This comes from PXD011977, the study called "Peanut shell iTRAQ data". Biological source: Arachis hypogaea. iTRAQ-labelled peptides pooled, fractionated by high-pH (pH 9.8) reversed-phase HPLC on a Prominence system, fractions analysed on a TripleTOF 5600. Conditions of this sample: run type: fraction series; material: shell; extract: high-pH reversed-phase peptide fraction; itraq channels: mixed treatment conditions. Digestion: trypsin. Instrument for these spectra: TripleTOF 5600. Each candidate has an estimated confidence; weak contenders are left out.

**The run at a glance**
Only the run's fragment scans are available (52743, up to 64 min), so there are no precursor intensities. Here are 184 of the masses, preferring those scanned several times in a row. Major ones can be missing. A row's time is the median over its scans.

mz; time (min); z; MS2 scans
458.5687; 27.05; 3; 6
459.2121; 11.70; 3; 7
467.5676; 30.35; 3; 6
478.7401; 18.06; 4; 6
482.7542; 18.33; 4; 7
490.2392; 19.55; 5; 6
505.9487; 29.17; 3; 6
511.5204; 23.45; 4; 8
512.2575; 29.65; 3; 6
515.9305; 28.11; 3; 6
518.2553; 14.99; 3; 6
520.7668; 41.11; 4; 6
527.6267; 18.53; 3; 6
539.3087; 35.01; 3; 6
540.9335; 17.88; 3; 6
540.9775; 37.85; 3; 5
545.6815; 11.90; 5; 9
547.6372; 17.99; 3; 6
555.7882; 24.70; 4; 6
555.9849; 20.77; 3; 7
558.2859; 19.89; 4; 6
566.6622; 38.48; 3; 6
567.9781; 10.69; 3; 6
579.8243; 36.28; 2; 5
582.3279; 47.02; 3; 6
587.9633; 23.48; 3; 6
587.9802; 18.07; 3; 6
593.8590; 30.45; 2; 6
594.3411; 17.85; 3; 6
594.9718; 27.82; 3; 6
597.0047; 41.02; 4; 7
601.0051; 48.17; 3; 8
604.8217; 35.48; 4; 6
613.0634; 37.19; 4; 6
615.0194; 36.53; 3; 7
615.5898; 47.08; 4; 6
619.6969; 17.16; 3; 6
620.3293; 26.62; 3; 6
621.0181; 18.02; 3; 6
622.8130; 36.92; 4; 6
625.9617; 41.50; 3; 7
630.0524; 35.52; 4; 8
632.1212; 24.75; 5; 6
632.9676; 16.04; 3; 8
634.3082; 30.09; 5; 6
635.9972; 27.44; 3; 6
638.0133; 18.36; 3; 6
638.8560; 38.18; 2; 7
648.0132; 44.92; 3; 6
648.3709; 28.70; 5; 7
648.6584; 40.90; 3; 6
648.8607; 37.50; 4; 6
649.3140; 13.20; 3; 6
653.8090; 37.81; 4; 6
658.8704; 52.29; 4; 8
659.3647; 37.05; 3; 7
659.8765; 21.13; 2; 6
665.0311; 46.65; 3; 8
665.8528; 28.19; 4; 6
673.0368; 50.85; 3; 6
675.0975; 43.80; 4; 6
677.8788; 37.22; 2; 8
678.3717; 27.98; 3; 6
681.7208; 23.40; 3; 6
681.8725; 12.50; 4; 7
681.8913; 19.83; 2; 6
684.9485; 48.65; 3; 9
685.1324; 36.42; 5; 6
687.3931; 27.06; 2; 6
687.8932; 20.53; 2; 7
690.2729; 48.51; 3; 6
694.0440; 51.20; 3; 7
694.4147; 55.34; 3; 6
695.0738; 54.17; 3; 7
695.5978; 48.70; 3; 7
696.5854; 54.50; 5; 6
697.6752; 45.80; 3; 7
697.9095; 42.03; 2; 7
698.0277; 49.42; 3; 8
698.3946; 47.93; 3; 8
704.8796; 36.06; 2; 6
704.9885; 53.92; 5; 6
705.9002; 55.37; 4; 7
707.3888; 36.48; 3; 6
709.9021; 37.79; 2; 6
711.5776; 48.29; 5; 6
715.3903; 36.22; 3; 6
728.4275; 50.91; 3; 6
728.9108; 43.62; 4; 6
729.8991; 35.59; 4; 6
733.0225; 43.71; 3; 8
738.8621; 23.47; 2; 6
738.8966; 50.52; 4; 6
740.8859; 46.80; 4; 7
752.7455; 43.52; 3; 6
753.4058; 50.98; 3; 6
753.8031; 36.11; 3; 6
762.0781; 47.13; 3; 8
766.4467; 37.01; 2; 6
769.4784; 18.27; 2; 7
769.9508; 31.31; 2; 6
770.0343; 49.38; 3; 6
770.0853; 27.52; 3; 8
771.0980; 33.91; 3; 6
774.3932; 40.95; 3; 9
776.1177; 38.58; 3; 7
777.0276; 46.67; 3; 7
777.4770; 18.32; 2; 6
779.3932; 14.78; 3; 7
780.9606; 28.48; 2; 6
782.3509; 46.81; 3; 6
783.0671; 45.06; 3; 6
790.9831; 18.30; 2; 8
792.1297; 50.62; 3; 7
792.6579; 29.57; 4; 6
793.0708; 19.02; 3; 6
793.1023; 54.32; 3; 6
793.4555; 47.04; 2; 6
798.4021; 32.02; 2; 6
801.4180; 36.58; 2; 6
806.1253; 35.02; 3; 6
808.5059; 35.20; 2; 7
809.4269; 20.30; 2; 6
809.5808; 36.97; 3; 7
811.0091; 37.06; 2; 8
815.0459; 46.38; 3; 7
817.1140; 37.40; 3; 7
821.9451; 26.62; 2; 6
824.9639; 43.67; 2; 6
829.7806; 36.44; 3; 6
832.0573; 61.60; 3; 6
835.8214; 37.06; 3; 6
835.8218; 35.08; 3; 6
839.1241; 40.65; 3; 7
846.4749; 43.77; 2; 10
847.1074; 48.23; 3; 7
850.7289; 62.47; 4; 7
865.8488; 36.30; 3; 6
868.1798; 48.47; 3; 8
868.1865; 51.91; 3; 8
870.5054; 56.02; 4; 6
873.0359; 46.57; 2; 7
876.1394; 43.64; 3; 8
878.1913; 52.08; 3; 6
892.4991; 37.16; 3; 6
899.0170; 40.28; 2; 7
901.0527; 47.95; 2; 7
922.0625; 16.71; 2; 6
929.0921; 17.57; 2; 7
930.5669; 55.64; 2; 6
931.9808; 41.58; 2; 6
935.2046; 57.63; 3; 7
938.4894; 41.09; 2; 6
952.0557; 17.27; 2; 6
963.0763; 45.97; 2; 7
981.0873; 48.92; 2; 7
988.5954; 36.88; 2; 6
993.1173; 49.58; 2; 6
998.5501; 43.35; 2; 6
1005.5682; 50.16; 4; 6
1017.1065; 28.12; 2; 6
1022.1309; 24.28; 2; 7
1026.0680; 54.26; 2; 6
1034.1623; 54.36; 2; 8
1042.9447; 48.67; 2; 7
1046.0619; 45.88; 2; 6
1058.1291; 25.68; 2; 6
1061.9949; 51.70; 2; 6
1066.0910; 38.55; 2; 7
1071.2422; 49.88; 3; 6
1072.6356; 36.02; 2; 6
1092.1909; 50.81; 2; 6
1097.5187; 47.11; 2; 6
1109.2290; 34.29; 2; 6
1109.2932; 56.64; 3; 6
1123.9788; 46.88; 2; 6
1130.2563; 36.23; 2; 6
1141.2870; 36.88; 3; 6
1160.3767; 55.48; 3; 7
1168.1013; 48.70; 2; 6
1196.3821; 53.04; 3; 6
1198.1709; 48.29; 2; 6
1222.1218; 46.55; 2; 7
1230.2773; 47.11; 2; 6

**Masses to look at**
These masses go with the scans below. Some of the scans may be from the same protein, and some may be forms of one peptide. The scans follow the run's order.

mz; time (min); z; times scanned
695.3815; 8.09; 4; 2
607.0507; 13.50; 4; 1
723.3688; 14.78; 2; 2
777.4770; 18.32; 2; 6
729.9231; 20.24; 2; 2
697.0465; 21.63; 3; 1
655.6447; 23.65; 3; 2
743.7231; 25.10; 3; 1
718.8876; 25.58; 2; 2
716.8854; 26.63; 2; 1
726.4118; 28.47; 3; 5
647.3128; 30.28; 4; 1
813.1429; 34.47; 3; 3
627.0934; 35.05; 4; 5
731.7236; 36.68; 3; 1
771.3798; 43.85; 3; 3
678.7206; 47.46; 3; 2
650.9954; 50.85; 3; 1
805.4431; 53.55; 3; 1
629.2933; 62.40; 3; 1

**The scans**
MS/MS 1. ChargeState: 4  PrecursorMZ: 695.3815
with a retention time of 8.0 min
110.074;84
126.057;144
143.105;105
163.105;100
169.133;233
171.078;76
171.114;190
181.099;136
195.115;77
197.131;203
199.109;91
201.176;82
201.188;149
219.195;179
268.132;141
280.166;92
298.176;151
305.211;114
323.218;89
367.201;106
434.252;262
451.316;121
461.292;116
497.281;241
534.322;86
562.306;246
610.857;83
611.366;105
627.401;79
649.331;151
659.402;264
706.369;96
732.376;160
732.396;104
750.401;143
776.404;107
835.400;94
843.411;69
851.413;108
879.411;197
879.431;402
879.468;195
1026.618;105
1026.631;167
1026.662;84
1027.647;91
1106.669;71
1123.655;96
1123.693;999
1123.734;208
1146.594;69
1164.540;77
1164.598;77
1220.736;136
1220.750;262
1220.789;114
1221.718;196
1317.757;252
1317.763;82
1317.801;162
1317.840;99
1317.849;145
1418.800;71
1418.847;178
Interpretation: (itraq8)-EQSTEPTSPVTPPPPK(itraq8)PQPR (99%)
Protein: Early light-induced protein (Ahy_A09g042397, A0A445BFR9)
Fragment annotation: 1123.693 [y7]; 879.431 [b5]; 659.402 [y9 2+]; 434.252 [b1]; 562.306 [b2]; 497.281 [y4]; 1418.847 [y10]; 1026.631 [y6]; 1317.801 [y9]; 732.376 [b4-H2O]; 298.176 [internal PVT]; 750.401 [b4]; 1220.736 [y8]; 305.211 [intact tag]; 280.166 [internal PVT-H2O]; 534.322 [a2]; 1106.669 [y7-NH3]

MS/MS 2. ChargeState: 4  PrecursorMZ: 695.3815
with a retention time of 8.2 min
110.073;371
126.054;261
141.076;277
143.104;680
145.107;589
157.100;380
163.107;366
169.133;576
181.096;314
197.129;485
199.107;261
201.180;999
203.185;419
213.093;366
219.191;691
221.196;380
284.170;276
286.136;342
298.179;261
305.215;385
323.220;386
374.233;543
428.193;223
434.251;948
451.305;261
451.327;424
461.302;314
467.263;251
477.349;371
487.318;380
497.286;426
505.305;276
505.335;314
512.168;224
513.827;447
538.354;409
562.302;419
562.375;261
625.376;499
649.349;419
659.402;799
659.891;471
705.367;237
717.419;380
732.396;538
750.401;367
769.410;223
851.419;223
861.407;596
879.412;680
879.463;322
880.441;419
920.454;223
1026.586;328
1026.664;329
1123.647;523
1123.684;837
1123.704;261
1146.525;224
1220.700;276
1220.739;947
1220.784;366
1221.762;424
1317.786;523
The same precursor as scan 1 and at about the same time. The peaks in common include that scan's b1, b4, y4, y7, y8, y9 and y9 2+.
Interpretation: (itraq8)-EQSTEPTSPVTPPPPK(itraq8)PQPR (90%)
Protein: Early light-induced protein (Ahy_A09g042397, A0A445BFR9)
Fragment annotation: 434.251 [b1]; 1220.739 [y8]; 1123.684 [y7]; 659.402 [y9 2+]; 732.396 [b4-H2O]; 1317.786 [y9]; 513.827 [y6 2+]; 497.286 [y4]; 649.349 [b3]; 305.215 [intact tag]; 750.401 [b4]; 505.305 [y6-NH3 2+]; 298.179 [internal PVT]

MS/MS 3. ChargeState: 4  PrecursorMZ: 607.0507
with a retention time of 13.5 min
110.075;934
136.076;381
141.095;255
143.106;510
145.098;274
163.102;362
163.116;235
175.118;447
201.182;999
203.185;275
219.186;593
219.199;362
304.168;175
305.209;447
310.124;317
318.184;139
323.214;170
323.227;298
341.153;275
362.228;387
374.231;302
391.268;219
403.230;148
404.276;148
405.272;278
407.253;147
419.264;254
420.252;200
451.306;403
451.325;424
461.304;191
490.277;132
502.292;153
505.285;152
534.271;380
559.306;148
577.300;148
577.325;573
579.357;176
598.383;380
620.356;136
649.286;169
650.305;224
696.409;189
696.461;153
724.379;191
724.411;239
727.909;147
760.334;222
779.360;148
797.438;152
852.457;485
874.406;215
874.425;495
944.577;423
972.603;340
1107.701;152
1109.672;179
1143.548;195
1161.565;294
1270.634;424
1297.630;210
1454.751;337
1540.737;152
Interpretation: (itraq8)-GGTGFAGHGDHLEATDFK(itraq8) (99%)
Protein: RING-type domain-containing protein (Ahy_B10g100932, A0A444WY25)
Fragment annotation: 577.325 [b4]; 852.457 [b7]; 451.325 [y1]; 362.228 [b1]; 598.383 [y2]; 1161.565 [b10]; 419.264 [b2]; 391.268 [a2]; 1143.548 [b10-H2O]; 724.379 [b5]; 502.292 [b3-H2O]; 797.438 [y4-NH3]; 1540.737 [b13]; 559.306 [b4-H2O]

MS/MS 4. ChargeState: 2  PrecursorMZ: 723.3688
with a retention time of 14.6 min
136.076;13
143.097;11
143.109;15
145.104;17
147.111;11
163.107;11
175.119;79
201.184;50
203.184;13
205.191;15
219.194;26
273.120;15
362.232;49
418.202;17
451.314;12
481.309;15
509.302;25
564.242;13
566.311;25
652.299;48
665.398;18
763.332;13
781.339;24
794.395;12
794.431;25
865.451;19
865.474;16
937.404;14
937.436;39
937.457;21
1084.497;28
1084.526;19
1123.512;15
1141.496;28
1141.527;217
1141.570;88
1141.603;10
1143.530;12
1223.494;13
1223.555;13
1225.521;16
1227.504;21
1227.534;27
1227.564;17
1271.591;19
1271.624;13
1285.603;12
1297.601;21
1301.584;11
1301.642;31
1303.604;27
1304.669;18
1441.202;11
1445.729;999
Interpretation: (itraq8)-GFGVEAYGADR (99%)
Protein: Pyruvate dehydrogenase E1 component subunit alpha (Ahy_A03g011010, A0A444ZV61)
Fragment annotation: 1445.729 [p]; 175.119 [y1]; 362.232 [b1]; 652.299 [y6]; 937.436 [y9]; 1084.497 [y10]; 794.431 [b5]; 509.302 [b2]; 781.339 [y7]; 665.398 [b4]; 418.202 [y4]; 865.474 [b6]; 481.309 [a2]; 273.120 [y2-NH3]; 564.242 [y5-NH3]; 1271.624 [b10]; 763.332 [y7-H2O]; 136.076 [Y immonium]

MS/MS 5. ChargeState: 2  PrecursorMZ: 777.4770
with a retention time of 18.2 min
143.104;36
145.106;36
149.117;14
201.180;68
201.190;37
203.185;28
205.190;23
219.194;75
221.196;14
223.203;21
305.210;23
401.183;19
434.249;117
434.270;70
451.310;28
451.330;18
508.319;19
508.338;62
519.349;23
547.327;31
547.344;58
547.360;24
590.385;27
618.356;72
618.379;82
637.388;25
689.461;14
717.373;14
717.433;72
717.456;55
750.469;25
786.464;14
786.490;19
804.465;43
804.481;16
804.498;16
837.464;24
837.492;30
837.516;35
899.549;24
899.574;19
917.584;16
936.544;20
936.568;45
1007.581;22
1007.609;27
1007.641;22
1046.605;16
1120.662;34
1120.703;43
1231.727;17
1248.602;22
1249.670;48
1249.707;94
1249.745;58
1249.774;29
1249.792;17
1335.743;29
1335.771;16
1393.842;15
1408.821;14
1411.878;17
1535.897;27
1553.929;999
Interpretation: (itraq8)-ELAVSIEGK(itraq8) (99%)
Protein: T-complex protein 1 subunit eta (Ahy_B07g088363, A0A444YEC9)
Fragment annotation: 434.249 [b1]; 618.379 [b3]; 508.338 [y2]; 547.344 [b2]; 717.456 [b4]; 936.568 [y6]; 1120.703 [y8]; 837.492 [y5]; 451.310 [y1]; 1007.609 [y7]; 590.385 [a3]; 750.469 [y4]; 637.388 [y3]; 899.549 [b6-H2O]; 519.349 [a2]; 1046.605 [b7]; 804.481 [b5]; 786.464 [b5-H2O]

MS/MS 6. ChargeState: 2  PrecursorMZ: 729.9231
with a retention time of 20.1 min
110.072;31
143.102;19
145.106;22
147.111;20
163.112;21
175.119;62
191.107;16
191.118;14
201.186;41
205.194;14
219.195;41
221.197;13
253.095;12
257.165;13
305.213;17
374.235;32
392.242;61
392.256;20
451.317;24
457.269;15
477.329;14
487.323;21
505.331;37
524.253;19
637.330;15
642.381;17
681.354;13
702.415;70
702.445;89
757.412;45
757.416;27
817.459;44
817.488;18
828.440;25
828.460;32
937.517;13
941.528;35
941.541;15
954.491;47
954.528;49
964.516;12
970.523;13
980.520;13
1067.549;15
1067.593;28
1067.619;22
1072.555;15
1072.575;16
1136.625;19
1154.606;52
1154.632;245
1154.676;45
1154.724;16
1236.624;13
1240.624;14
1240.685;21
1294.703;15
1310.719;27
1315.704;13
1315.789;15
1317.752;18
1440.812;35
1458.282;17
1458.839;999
Interpretation: (itraq8)-SLHDAIMIVR (99%)
Protein: T-complex protein 1 subunit eta (Ahy_B07g088363, A0A444YEC9)
Fragment annotation: 1458.839 [p]; 702.445 [y6]; 175.119 [y1]; 392.242 [b1]; 954.528 [y8]; 817.459 [y7]; 505.331 [b2]; 828.460 [b5]; 110.072 [H immonium]; 1067.593 [y9]; 757.416 [b4]; 487.323 [b2-H2O]; 305.213 [intact tag]; 642.381 [b3]; 1072.575 [b7]; 941.541 [b6]; 477.329 [a2]; 257.165 [y2-NH3]

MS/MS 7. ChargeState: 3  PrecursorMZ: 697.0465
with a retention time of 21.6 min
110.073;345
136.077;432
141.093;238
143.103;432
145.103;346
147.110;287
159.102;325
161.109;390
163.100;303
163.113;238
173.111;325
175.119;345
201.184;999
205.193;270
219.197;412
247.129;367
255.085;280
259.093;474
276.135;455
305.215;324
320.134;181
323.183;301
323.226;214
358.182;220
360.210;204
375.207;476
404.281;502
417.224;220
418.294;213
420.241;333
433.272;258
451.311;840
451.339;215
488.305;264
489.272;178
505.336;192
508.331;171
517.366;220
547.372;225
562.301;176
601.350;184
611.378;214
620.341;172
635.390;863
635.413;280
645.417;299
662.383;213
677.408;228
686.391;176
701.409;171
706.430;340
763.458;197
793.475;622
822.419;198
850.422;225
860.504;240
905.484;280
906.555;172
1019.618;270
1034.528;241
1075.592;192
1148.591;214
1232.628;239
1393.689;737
Interpretation: none found

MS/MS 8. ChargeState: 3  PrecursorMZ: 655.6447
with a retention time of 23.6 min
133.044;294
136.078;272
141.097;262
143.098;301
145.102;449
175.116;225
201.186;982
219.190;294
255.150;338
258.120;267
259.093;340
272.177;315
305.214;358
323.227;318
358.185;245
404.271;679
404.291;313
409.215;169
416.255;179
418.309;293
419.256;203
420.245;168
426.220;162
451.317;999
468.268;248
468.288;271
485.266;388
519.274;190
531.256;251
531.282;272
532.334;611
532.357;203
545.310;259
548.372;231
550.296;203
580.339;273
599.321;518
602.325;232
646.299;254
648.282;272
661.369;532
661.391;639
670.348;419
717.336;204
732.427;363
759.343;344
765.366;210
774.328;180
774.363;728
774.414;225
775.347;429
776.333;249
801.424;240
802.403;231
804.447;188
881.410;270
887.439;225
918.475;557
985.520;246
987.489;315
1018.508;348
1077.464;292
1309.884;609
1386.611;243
Interpretation: (itraq8)-VQEAADC(cam)LGADC(cam)VPR (99%)
Protein: 2-carboxy-D-arabinitol-1-phosphatase (Ahy_A03g016999, A0A445E4X6)
Fragment annotation: 774.363 [y7]; 661.391 [b3]; 532.334 [b2]; 918.475 [b6]; 732.427 [b4]; 305.214 [intact tag]; 255.150 [y2-NH3]; 272.177 [y2]; 133.044 [C(cam) immonium]; 646.299 [y5]; 175.116 [y1]; 887.439 [y8]; 717.336 [y6]

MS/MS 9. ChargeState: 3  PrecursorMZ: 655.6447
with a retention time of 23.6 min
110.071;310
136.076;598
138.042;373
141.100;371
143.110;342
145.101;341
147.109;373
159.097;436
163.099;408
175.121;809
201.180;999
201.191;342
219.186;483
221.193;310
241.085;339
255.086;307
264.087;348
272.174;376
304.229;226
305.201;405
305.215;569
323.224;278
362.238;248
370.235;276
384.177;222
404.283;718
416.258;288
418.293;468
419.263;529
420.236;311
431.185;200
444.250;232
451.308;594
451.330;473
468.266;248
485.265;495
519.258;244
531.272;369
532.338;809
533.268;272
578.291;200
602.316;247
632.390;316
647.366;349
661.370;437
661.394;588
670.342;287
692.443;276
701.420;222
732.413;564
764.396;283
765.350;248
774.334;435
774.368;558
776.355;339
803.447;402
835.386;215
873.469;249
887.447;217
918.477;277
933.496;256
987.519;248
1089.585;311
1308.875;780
Same precursor as scan 8 and at about the same time. Recurring here: scan 8's b2, b3, b4, b6, y1, y2, y7 and y8.
Interpretation: (itraq8)-VQEAADC(cam)LGADC(cam)VPR (99%)
Protein: 2-carboxy-D-arabinitol-1-phosphatase (Ahy_A03g016999, A0A445E4X6)
Fragment annotation: 532.338 [b2]; 175.121 [y1]; 404.283 [b1]; 661.394 [b3]; 305.215 [intact tag]; 732.413 [b4]; 774.368 [y7]; 803.447 [b5]; 272.174 [y2]; 531.272 [y4]; 918.477 [b6]; 887.447 [y8]

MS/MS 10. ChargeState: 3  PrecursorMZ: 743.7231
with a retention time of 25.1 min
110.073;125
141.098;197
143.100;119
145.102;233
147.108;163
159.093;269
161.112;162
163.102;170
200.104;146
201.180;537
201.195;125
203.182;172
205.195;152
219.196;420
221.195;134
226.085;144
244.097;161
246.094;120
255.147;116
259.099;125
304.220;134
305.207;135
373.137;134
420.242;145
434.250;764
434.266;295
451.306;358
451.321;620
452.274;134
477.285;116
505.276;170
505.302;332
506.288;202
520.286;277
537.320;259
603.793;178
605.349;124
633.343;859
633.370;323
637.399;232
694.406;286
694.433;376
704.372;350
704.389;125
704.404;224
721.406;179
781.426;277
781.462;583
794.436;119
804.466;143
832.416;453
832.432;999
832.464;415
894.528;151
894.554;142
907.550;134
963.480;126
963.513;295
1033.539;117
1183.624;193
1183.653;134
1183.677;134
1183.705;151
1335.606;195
Interpretation: (itraq8)-EAQAQMNEELSGWK(itraq8) (99%)
Protein: Major facilitator superfamily (MFS) profile domain-containing protein (Ahy_B01g055239, A0A445AVP1)
Fragment annotation: 832.432 [b5]; 633.343 [b3]; 434.250 [b1]; 451.321 [y1]; 781.462 [y4]; 505.302 [b2]; 694.406 [y3]; 159.093 [W immonium]; 637.399 [y2]; 1335.606 [b9]; 894.528 [y5]; 963.480 [b6]; 704.389 [b4]; 605.349 [a3]; 477.285 [a2]

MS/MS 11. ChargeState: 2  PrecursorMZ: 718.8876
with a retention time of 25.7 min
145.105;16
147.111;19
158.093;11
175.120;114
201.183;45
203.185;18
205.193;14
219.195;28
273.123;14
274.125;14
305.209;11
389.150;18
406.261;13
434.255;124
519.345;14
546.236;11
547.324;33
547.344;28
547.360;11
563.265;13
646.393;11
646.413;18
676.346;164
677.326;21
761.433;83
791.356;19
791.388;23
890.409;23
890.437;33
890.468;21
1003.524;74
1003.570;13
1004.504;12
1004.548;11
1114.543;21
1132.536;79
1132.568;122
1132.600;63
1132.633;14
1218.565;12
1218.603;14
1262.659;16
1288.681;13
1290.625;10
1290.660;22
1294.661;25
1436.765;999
Interpretation: (itraq8)-EIVDLC(cam)LDR (99%)
Protein: Tubulin alpha chain (Ahy_A07g033303, A0A445BU13)
Fragment annotation: 1436.765 [p]; 676.346 [y5]; 434.255 [b1]; 175.120 [y1]; 761.433 [b4]; 1003.524 [y8]; 890.437 [y7]; 547.344 [b2]; 646.413 [b3]; 389.150 [internal DLC(cam)]; 1262.659 [b8]; 273.123 [y2-NH3]; 519.345 [a2]; 563.265 [y4]; 406.261 [a1]; 546.236 [y4-NH3]; 158.093 [y1-NH3]

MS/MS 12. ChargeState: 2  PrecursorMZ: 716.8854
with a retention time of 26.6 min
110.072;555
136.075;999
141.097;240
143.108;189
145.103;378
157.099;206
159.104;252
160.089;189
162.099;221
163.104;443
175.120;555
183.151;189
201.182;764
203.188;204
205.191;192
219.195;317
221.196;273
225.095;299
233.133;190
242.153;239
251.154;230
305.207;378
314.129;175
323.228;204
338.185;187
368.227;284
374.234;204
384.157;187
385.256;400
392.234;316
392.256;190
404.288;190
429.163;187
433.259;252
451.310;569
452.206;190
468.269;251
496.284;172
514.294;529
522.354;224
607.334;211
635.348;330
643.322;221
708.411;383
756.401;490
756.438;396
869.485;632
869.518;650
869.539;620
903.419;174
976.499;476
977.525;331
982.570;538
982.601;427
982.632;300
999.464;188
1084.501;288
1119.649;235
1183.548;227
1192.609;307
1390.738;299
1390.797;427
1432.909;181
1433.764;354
Interpretation: (ac)-PSSHLLLEEPIR (99%)
Protein: Pyruvate kinase (Ahy_A02g005572, A0A445E7K7)
Fragment annotation: 869.518 [y7]; 175.120 [y1]; 110.072 [H immonium]; 514.294 [y4]; 982.601 [y8]; 385.256 [y3]; 756.438 [y6]; 368.227 [y3-NH3]; 1119.649 [y9]; 338.185 [internal SHL]; 314.129 [b3]; 496.284 [y4-H2O]

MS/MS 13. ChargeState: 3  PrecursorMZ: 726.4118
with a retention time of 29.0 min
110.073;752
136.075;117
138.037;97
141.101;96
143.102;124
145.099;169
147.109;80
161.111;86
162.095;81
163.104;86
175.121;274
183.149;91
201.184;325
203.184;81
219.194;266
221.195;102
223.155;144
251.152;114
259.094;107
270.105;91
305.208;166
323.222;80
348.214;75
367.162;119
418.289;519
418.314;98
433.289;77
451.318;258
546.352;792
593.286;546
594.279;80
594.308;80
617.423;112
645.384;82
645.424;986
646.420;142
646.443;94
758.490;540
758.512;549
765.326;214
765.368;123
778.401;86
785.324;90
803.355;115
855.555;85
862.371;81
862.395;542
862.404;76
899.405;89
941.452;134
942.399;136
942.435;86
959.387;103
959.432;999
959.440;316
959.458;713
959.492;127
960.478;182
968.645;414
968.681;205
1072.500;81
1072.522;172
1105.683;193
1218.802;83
Interpretation: (itraq8)-IQVIPLHLPPGDTSTER (99%)
Protein: Major facilitator superfamily (MFS) profile domain-containing protein (Ahy_A06g030758, A0A445CXA7)
Fragment annotation: 645.424 [b3]; 546.352 [b2]; 110.073 [H immonium]; 758.512 [b4]; 593.286 [y5]; 862.395 [y8]; 418.289 [b1]; 968.645 [b6]; 959.440 [y9]; 175.121 [y1]; 765.326 [y7]; 1105.683 [b7]; 1072.522 [y10]; 223.155 [internal LH-CO]; 942.399 [y9-NH3]; 367.162 [internal PPGD]; 251.152 [internal LH]; 617.423 [a3]; 270.105 [internal PGD]; 855.555 [b5]; 1218.802 [b8]

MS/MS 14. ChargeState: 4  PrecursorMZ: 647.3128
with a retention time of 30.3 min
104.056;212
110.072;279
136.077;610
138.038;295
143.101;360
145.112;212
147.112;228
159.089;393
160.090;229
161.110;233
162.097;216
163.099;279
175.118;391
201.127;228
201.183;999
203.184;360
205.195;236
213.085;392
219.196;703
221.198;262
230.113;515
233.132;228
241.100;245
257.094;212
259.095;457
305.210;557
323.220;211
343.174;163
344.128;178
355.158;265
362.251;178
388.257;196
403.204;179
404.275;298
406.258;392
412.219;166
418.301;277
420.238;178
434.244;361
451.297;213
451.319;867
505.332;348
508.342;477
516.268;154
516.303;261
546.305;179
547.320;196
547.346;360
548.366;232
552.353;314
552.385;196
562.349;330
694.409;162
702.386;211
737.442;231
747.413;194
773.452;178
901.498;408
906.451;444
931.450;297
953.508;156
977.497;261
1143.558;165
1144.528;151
Interpretation: (itraq8)-TVGGGDDAFNTFFSETGAGK(itraq8) (90%)
Protein: Tubulin alpha chain (Ahy_A07g033303, A0A445BU13)
Fragment annotation: 451.319 [y1]; 508.342 [y2]; 906.451 [b7]; 406.258 [b1]; 505.332 [b2]; 562.349 [b3]; 977.497 [b8]; 737.442 [y5]; 953.508 [y7]

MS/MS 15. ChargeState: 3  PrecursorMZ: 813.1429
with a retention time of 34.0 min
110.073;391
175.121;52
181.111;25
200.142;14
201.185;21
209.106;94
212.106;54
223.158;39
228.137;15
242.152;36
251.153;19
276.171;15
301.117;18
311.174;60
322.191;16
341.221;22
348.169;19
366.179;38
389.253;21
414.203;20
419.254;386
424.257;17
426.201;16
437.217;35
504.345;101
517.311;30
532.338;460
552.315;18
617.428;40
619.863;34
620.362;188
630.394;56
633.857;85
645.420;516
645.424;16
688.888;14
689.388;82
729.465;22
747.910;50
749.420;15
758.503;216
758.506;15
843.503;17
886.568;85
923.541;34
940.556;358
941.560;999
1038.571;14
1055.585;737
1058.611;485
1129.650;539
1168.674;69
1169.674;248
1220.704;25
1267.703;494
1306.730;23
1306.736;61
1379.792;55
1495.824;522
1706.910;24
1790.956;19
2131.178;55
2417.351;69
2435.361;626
Interpretation: (itraq8)-NILLVSNK(itraq8)RNEIEER via the M+2 peak (55%); else (itraq8)-NILLVSN(deam)K(itraq8)RNEIEER via the M+1 peak (20%)
The 1 Da shift has two readings: isotope or deamidation.
Protein: Uncharacterized protein (Ahy_A02g006680, A0A445EAF4), if the peptide is right
Fragment annotation for the first candidate: 532.338 [b2]; 419.254 [b1]; 504.345 [a2]; 689.388 [y8 2+]; 175.121 [y1]; 617.428 [a3]; 645.424 [b3]; 758.506 [b4]

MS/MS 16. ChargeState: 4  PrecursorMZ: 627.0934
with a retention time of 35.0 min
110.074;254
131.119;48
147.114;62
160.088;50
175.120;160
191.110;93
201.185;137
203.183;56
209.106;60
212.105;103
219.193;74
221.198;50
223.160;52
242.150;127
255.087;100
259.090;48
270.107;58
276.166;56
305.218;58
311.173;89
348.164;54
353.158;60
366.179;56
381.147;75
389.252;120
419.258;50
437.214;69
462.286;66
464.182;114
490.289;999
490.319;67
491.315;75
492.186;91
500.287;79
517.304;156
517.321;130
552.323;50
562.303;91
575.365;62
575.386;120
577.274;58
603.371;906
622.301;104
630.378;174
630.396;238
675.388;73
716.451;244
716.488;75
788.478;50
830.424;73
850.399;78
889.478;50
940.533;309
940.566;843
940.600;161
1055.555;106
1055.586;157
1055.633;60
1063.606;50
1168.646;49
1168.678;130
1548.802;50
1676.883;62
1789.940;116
Interpretation: (itraq8)-NAIM(ox)GIWRNPEGVSISEVGR (30%)
Protein: DUF4283 domain-containing protein (Ahy_B10g104050, A0A444X4M1), if the peptide is right
Fragment annotation: 490.289 [b2]; 603.371 [b3]; 175.120 [y1]; 575.386 [a3]; 622.301 [y12 2+]; 830.424 [b12 2+]; 462.286 [a2]; 419.258 [b1]

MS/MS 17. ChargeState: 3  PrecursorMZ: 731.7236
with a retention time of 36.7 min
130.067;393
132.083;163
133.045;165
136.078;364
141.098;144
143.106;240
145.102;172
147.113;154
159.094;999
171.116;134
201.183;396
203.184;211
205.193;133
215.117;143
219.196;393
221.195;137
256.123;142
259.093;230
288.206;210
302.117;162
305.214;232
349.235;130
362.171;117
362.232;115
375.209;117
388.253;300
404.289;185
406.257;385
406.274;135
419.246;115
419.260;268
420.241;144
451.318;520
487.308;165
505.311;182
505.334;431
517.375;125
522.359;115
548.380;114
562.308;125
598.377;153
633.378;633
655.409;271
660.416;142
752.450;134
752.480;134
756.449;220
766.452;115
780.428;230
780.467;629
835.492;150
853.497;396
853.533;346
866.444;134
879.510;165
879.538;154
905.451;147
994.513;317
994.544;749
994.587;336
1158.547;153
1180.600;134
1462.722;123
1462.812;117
Interpretation: (itraq8)-TVQFVDWC(cam)PTGFK(itraq8) (99%)
Protein: a variant or close relative of Tubulin alpha chain (Ahy_A07g033303, A0A445BU13)
Fragment annotation: 159.094 [W immonium]; 994.544 [b6]; 633.378 [b3]; 780.467 [b4]; 451.318 [y1]; 505.334 [b2]; 853.497 [y5]; 406.257 [b1]; 655.409 [y3]; 756.449 [y4]; 487.308 [b2-H2O]; 879.538 [b5]; 598.377 [y2]; 835.492 [y5-H2O]; 1180.600 [b7]; 362.171 [internal FVD]

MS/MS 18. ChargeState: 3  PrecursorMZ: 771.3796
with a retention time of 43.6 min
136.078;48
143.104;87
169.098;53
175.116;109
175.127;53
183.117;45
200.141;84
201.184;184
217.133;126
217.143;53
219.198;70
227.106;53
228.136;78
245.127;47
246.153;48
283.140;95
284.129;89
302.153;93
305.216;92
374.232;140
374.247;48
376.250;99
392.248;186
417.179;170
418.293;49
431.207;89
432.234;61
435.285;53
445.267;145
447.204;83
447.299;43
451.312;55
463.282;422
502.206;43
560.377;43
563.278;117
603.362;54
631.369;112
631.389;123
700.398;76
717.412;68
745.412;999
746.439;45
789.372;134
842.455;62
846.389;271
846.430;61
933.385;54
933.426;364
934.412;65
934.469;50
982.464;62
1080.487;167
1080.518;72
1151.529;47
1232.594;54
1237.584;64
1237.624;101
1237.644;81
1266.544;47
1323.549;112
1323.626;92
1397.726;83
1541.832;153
Interpretation: (itraq8)-SAPANPFGDAFSGPEMWAR (99%)
Protein: STI1 domain-containing protein (Ahy_A05g025844, A0A445D9P5)
Fragment annotation: 745.412 [b5]; 463.282 [b2]; 933.426 [y8]; 846.389 [y7]; 392.248 [b1]; 417.179 [internal PFGD]; 1080.487 [y9]; 445.267 [b2-H2O]; 789.372 [y6]; 217.133 [internal PF-CO]; 563.278 [y4]; 631.369 [b4]; 175.116 [y1]; 283.140 [internal PAN]; 842.455 [b6]; 432.234 [y3]; 169.098 [internal AP]; 435.285 [a2]; 246.153 [y2]; 245.127 [internal PF]; 1151.529 [y10]; 1266.544 [y11]

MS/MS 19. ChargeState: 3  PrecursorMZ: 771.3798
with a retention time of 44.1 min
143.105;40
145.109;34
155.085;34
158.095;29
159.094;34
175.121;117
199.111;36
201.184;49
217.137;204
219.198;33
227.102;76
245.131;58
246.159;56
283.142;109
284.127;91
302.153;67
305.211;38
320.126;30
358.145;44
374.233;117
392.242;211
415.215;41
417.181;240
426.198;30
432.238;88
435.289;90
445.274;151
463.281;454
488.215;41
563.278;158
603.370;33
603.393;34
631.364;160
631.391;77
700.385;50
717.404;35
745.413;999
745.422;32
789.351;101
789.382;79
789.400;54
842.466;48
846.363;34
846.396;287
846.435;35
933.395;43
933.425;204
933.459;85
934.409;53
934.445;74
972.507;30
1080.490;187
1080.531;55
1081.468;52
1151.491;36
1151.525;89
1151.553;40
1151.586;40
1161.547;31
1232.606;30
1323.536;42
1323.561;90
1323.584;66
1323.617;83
The same precursor as scan 18. Shared peaks include scan 18's y2, y3, y4, y6, y7, y8, y9 and y10.
Interpretation: (itraq8)-SAPANPFGDAFSGPEMWAR (99%)
Protein: STI1 domain-containing protein (Ahy_A05g025844, A0A445D9P5)
Fragment annotation: 745.413 [b5]; 463.281 [b2]; 846.396 [y7]; 392.242 [b1]; 933.425 [y8]; 1080.490 [y9]; 631.364 [b4]; 563.278 [y4]; 445.274 [b2-H2O]; 175.121 [y1]; 283.142 [internal PAN]; 435.289 [a2]; 1151.525 [y10]; 432.238 [y3]; 789.382 [y6]; 227.102 [internal PE]; 1323.584 [y12]; 246.159 [y2]; 842.466 [b6]; 358.145 [internal PEM]; 488.215 [internal PFGDA]; 415.215 [y3-NH3]; 305.211 [intact tag]; 159.094 [W immonium]; 320.126 [internal FGD]; 1232.606 [b10]; 972.507 [b7-NH3]; 158.095 [y1-NH3]

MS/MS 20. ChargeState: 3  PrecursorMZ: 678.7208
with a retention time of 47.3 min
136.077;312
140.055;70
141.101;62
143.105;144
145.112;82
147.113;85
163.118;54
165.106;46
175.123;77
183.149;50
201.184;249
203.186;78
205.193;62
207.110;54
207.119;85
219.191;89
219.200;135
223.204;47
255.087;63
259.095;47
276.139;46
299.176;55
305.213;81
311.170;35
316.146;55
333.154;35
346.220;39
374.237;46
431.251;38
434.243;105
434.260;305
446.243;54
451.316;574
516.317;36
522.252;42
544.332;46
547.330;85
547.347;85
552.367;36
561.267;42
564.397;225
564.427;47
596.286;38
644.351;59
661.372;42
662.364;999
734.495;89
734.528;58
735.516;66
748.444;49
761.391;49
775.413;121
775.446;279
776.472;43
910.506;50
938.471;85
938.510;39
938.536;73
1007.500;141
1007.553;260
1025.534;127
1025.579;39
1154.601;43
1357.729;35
Interpretation: (itraq8)-EIDLYSFQGLLK(itraq8) (99%)
Protein: 2-carboxy-D-arabinitol-1-phosphatase (Ahy_A03g016999, A0A445E4X6)
Fragment annotation: 662.364 [b3]; 451.316 [y1]; 136.077 [Y immonium]; 434.260 [b1]; 775.446 [b4]; 1007.553 [b6-H2O]; 564.397 [y2]; 1025.534 [b6]; 734.495 [y4]; 547.347 [b2]; 305.213 [intact tag]; 644.351 [b3-H2O]; 1154.601 [b7-H2O]; 938.510 [b5]; 333.154 [internal FQG]

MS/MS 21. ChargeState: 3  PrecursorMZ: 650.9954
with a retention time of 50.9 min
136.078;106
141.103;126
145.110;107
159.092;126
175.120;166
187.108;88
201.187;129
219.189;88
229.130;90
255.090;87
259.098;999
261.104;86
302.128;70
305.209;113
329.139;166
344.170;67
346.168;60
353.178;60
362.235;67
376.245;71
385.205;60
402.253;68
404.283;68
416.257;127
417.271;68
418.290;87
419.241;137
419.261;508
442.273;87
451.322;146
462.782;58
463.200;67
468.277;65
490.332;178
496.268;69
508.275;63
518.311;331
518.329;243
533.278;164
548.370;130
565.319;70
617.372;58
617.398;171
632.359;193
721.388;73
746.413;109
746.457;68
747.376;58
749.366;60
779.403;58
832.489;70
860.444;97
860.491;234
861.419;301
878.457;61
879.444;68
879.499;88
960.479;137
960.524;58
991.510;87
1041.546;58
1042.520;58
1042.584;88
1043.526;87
Interpretation: (itraq8)-NVVENMVNDVMLNR (99%)
Protein: Glycosyltransferase (Ahy_Scaffold1g107491, A0A444WW45)
Fragment annotation: 419.261 [b1]; 861.419 [y7]; 518.329 [b2]; 860.491 [b5]; 632.359 [y5]; 490.332 [a2]; 617.398 [b3]; 175.120 [y1]; 533.278 [y4]; 960.479 [y8]; 991.510 [b6]; 832.489 [a5]; 402.253 [y3]; 747.376 [y6]

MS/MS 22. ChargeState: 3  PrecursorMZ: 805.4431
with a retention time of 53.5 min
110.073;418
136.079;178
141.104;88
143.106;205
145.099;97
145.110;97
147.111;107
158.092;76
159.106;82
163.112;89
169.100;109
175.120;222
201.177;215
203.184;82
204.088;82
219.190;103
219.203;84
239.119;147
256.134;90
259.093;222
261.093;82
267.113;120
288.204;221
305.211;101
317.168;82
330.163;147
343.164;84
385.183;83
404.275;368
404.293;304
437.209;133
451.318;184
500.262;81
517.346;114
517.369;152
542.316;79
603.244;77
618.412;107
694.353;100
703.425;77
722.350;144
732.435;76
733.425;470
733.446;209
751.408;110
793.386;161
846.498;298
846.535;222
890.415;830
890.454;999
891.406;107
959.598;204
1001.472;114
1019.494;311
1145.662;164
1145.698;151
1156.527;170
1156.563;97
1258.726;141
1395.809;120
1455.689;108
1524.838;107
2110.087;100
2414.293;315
Interpretation: (itraq8)-VLTDLIEGLHEPASSMELR (99%)
Protein: phosphoglucomutase (alpha-D-glucose-1,6-bisphosphate-dependent) (DS421_19g665750, A0A6B9VAR4)
Fragment annotation: 890.454 [y8]; 110.073 [H immonium]; 404.275 [b1]; 2414.293 [p]; 1019.494 [y9]; 175.120 [y1]; 846.535 [b5]; 288.204 [y2]; 733.446 [b4]; 959.598 [b6]; 1156.527 [y10]; 1145.662 [b8]; 793.386 [y7]; 517.369 [b2]; 722.350 [y6]; 437.209 [y8-NH3 2+]; 1395.809 [b10]; 1001.472 [y9-H2O]; 1455.689 [y13]; 1524.838 [b11]; 618.412 [b3]; 305.211 [intact tag]; 343.164 [internal PASS]; 261.093 [internal ME]; 603.244 [internal PASSME]; 158.092 [y1-NH3]

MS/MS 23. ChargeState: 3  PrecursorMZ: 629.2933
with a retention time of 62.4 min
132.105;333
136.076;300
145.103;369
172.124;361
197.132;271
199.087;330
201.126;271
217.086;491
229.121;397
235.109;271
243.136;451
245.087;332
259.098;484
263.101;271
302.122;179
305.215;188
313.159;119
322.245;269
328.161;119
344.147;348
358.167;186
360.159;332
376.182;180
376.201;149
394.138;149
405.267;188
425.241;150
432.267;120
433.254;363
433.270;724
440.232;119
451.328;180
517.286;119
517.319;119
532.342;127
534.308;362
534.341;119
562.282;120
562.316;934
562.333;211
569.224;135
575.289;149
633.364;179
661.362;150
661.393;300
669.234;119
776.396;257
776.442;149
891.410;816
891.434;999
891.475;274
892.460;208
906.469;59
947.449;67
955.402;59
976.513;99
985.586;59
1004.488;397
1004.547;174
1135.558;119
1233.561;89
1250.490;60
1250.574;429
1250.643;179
Interpretation: (itraq8)-QEVDDLMDFIDEI (99%)
Protein: Dolichyl-diphosphooligosaccharide--protein glycosyltransferase subunit 1 (Ahy_A07g034914, A0A445CDB6)
Fragment annotation: 891.434 [b5]; 562.316 [b2]; 433.270 [b1]; 243.136 [y2-H2O]; 1250.574 [b8]; 534.308 [a2]; 344.147 [internal EVD]; 360.159 [internal DLM]; 661.393 [b3]; 776.396 [b4]; 358.167 [y3-H2O]; 1135.558 [b7]; 1233.561 [b8-NH3]

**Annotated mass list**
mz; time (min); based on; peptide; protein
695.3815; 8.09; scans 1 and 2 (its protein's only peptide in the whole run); (itraq8)-EQSTEPTSPVTPPPPK(itraq8)PQPR; Early light-induced protein (A0A445BFR9) (rests on one peptide)
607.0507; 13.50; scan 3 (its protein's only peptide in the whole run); (itraq8)-GGTGFAGHGDHLEATDFK(itraq8); RING-type domain-containing protein (A0A444WY25) (rests on one peptide)
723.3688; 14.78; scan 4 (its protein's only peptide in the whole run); (itraq8)-GFGVEAYGADR; Pyruvate dehydrogenase E1 component subunit alpha (A0A444ZV61) (rests on one peptide)
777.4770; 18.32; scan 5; (itraq8)-ELAVSIEGK(itraq8); T-complex protein 1 subunit eta (A0A444YEC9)
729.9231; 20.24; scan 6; (itraq8)-SLHDAIMIVR; T-complex protein 1 subunit eta (A0A444YEC9)
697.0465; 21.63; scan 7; unassigned; -
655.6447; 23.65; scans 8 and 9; (itraq8)-VQEAADC(cam)LGADC(cam)VPR; 2-carboxy-D-arabinitol-1-phosphatase (A0A445E4X6)
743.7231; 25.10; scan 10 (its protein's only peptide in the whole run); (itraq8)-EAQAQMNEELSGWK(itraq8); Major facilitator superfamily (MFS) profile domain-containing protein (A0A445AVP1) (rests on one peptide)
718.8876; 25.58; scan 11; (itraq8)-EIVDLC(cam)LDR; Tubulin alpha chain (A0A445BU13)
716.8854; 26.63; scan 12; (ac)-PSSHLLLEEPIR; Pyruvate kinase (A0A445E7K7)
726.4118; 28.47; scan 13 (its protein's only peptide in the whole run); (itraq8)-IQVIPLHLPPGDTSTER; Major facilitator superfamily (MFS) profile domain-containing protein (A0A445CXA7) (rests on one peptide)
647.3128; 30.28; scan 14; (itraq8)-TVGGGDDAFNTFFSETGAGK(itraq8); Tubulin alpha chain (A0A445BU13)
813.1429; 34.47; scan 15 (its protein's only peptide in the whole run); (itraq8)-NILLVSNK(itraq8)RNEIEER via the M+2 peak (uncertain); Uncharacterized protein (A0A445EAF4), if the peptide is right (rests on one peptide)
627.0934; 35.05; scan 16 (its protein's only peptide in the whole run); (itraq8)-NAIM(ox)GIWRNPEGVSISEVGR (only a guess); DUF4283 domain-containing protein (A0A444X4M1), if the peptide is right (rests on one peptide)
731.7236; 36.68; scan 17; (itraq8)-TVQFVDWC(cam)PTGFK(itraq8); a variant or close relative of Tubulin alpha chain (A0A445BU13)
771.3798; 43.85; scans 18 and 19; (itraq8)-SAPANPFGDAFSGPEMWAR; STI1 domain-containing protein (A0A445D9P5)
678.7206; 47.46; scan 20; (itraq8)-EIDLYSFQGLLK(itraq8); 2-carboxy-D-arabinitol-1-phosphatase (A0A445E4X6)
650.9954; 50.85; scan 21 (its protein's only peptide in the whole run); (itraq8)-NVVENMVNDVMLNR; Glycosyltransferase (A0A444WW45) (rests on one peptide)
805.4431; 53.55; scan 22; (itraq8)-VLTDLIEGLHEPASSMELR; phosphoglucomutase (alpha-D-glucose-1,6-bisphosphate-dependent) (A0A6B9VAR4)
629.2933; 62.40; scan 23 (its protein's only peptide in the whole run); (itraq8)-QEVDDLMDFIDEI; Dolichyl-diphosphooligosaccharide--protein glycosyltransferase subunit 1 (A0A445CDB6) (rests on one peptide)

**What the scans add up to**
- Scans 5 and 6: 2 peptides of T-complex protein 1 subunit eta (Ahy_B07g088363, A0A444YEC9). These scans cover residues 141-149 and 413-422 of its 585 residues.
- Scans 8, 9 and 20: 2 peptides of 2-carboxy-D-arabinitol-1-phosphatase (Ahy_A03g016999, A0A445E4X6). These scans cover residues 140-151 and 379-393 of its 537 residues.
- Scans 11, 14 and 17: 3 peptides of Tubulin alpha chain (Ahy_A07g033303, A0A445BU13) or of its close relatives.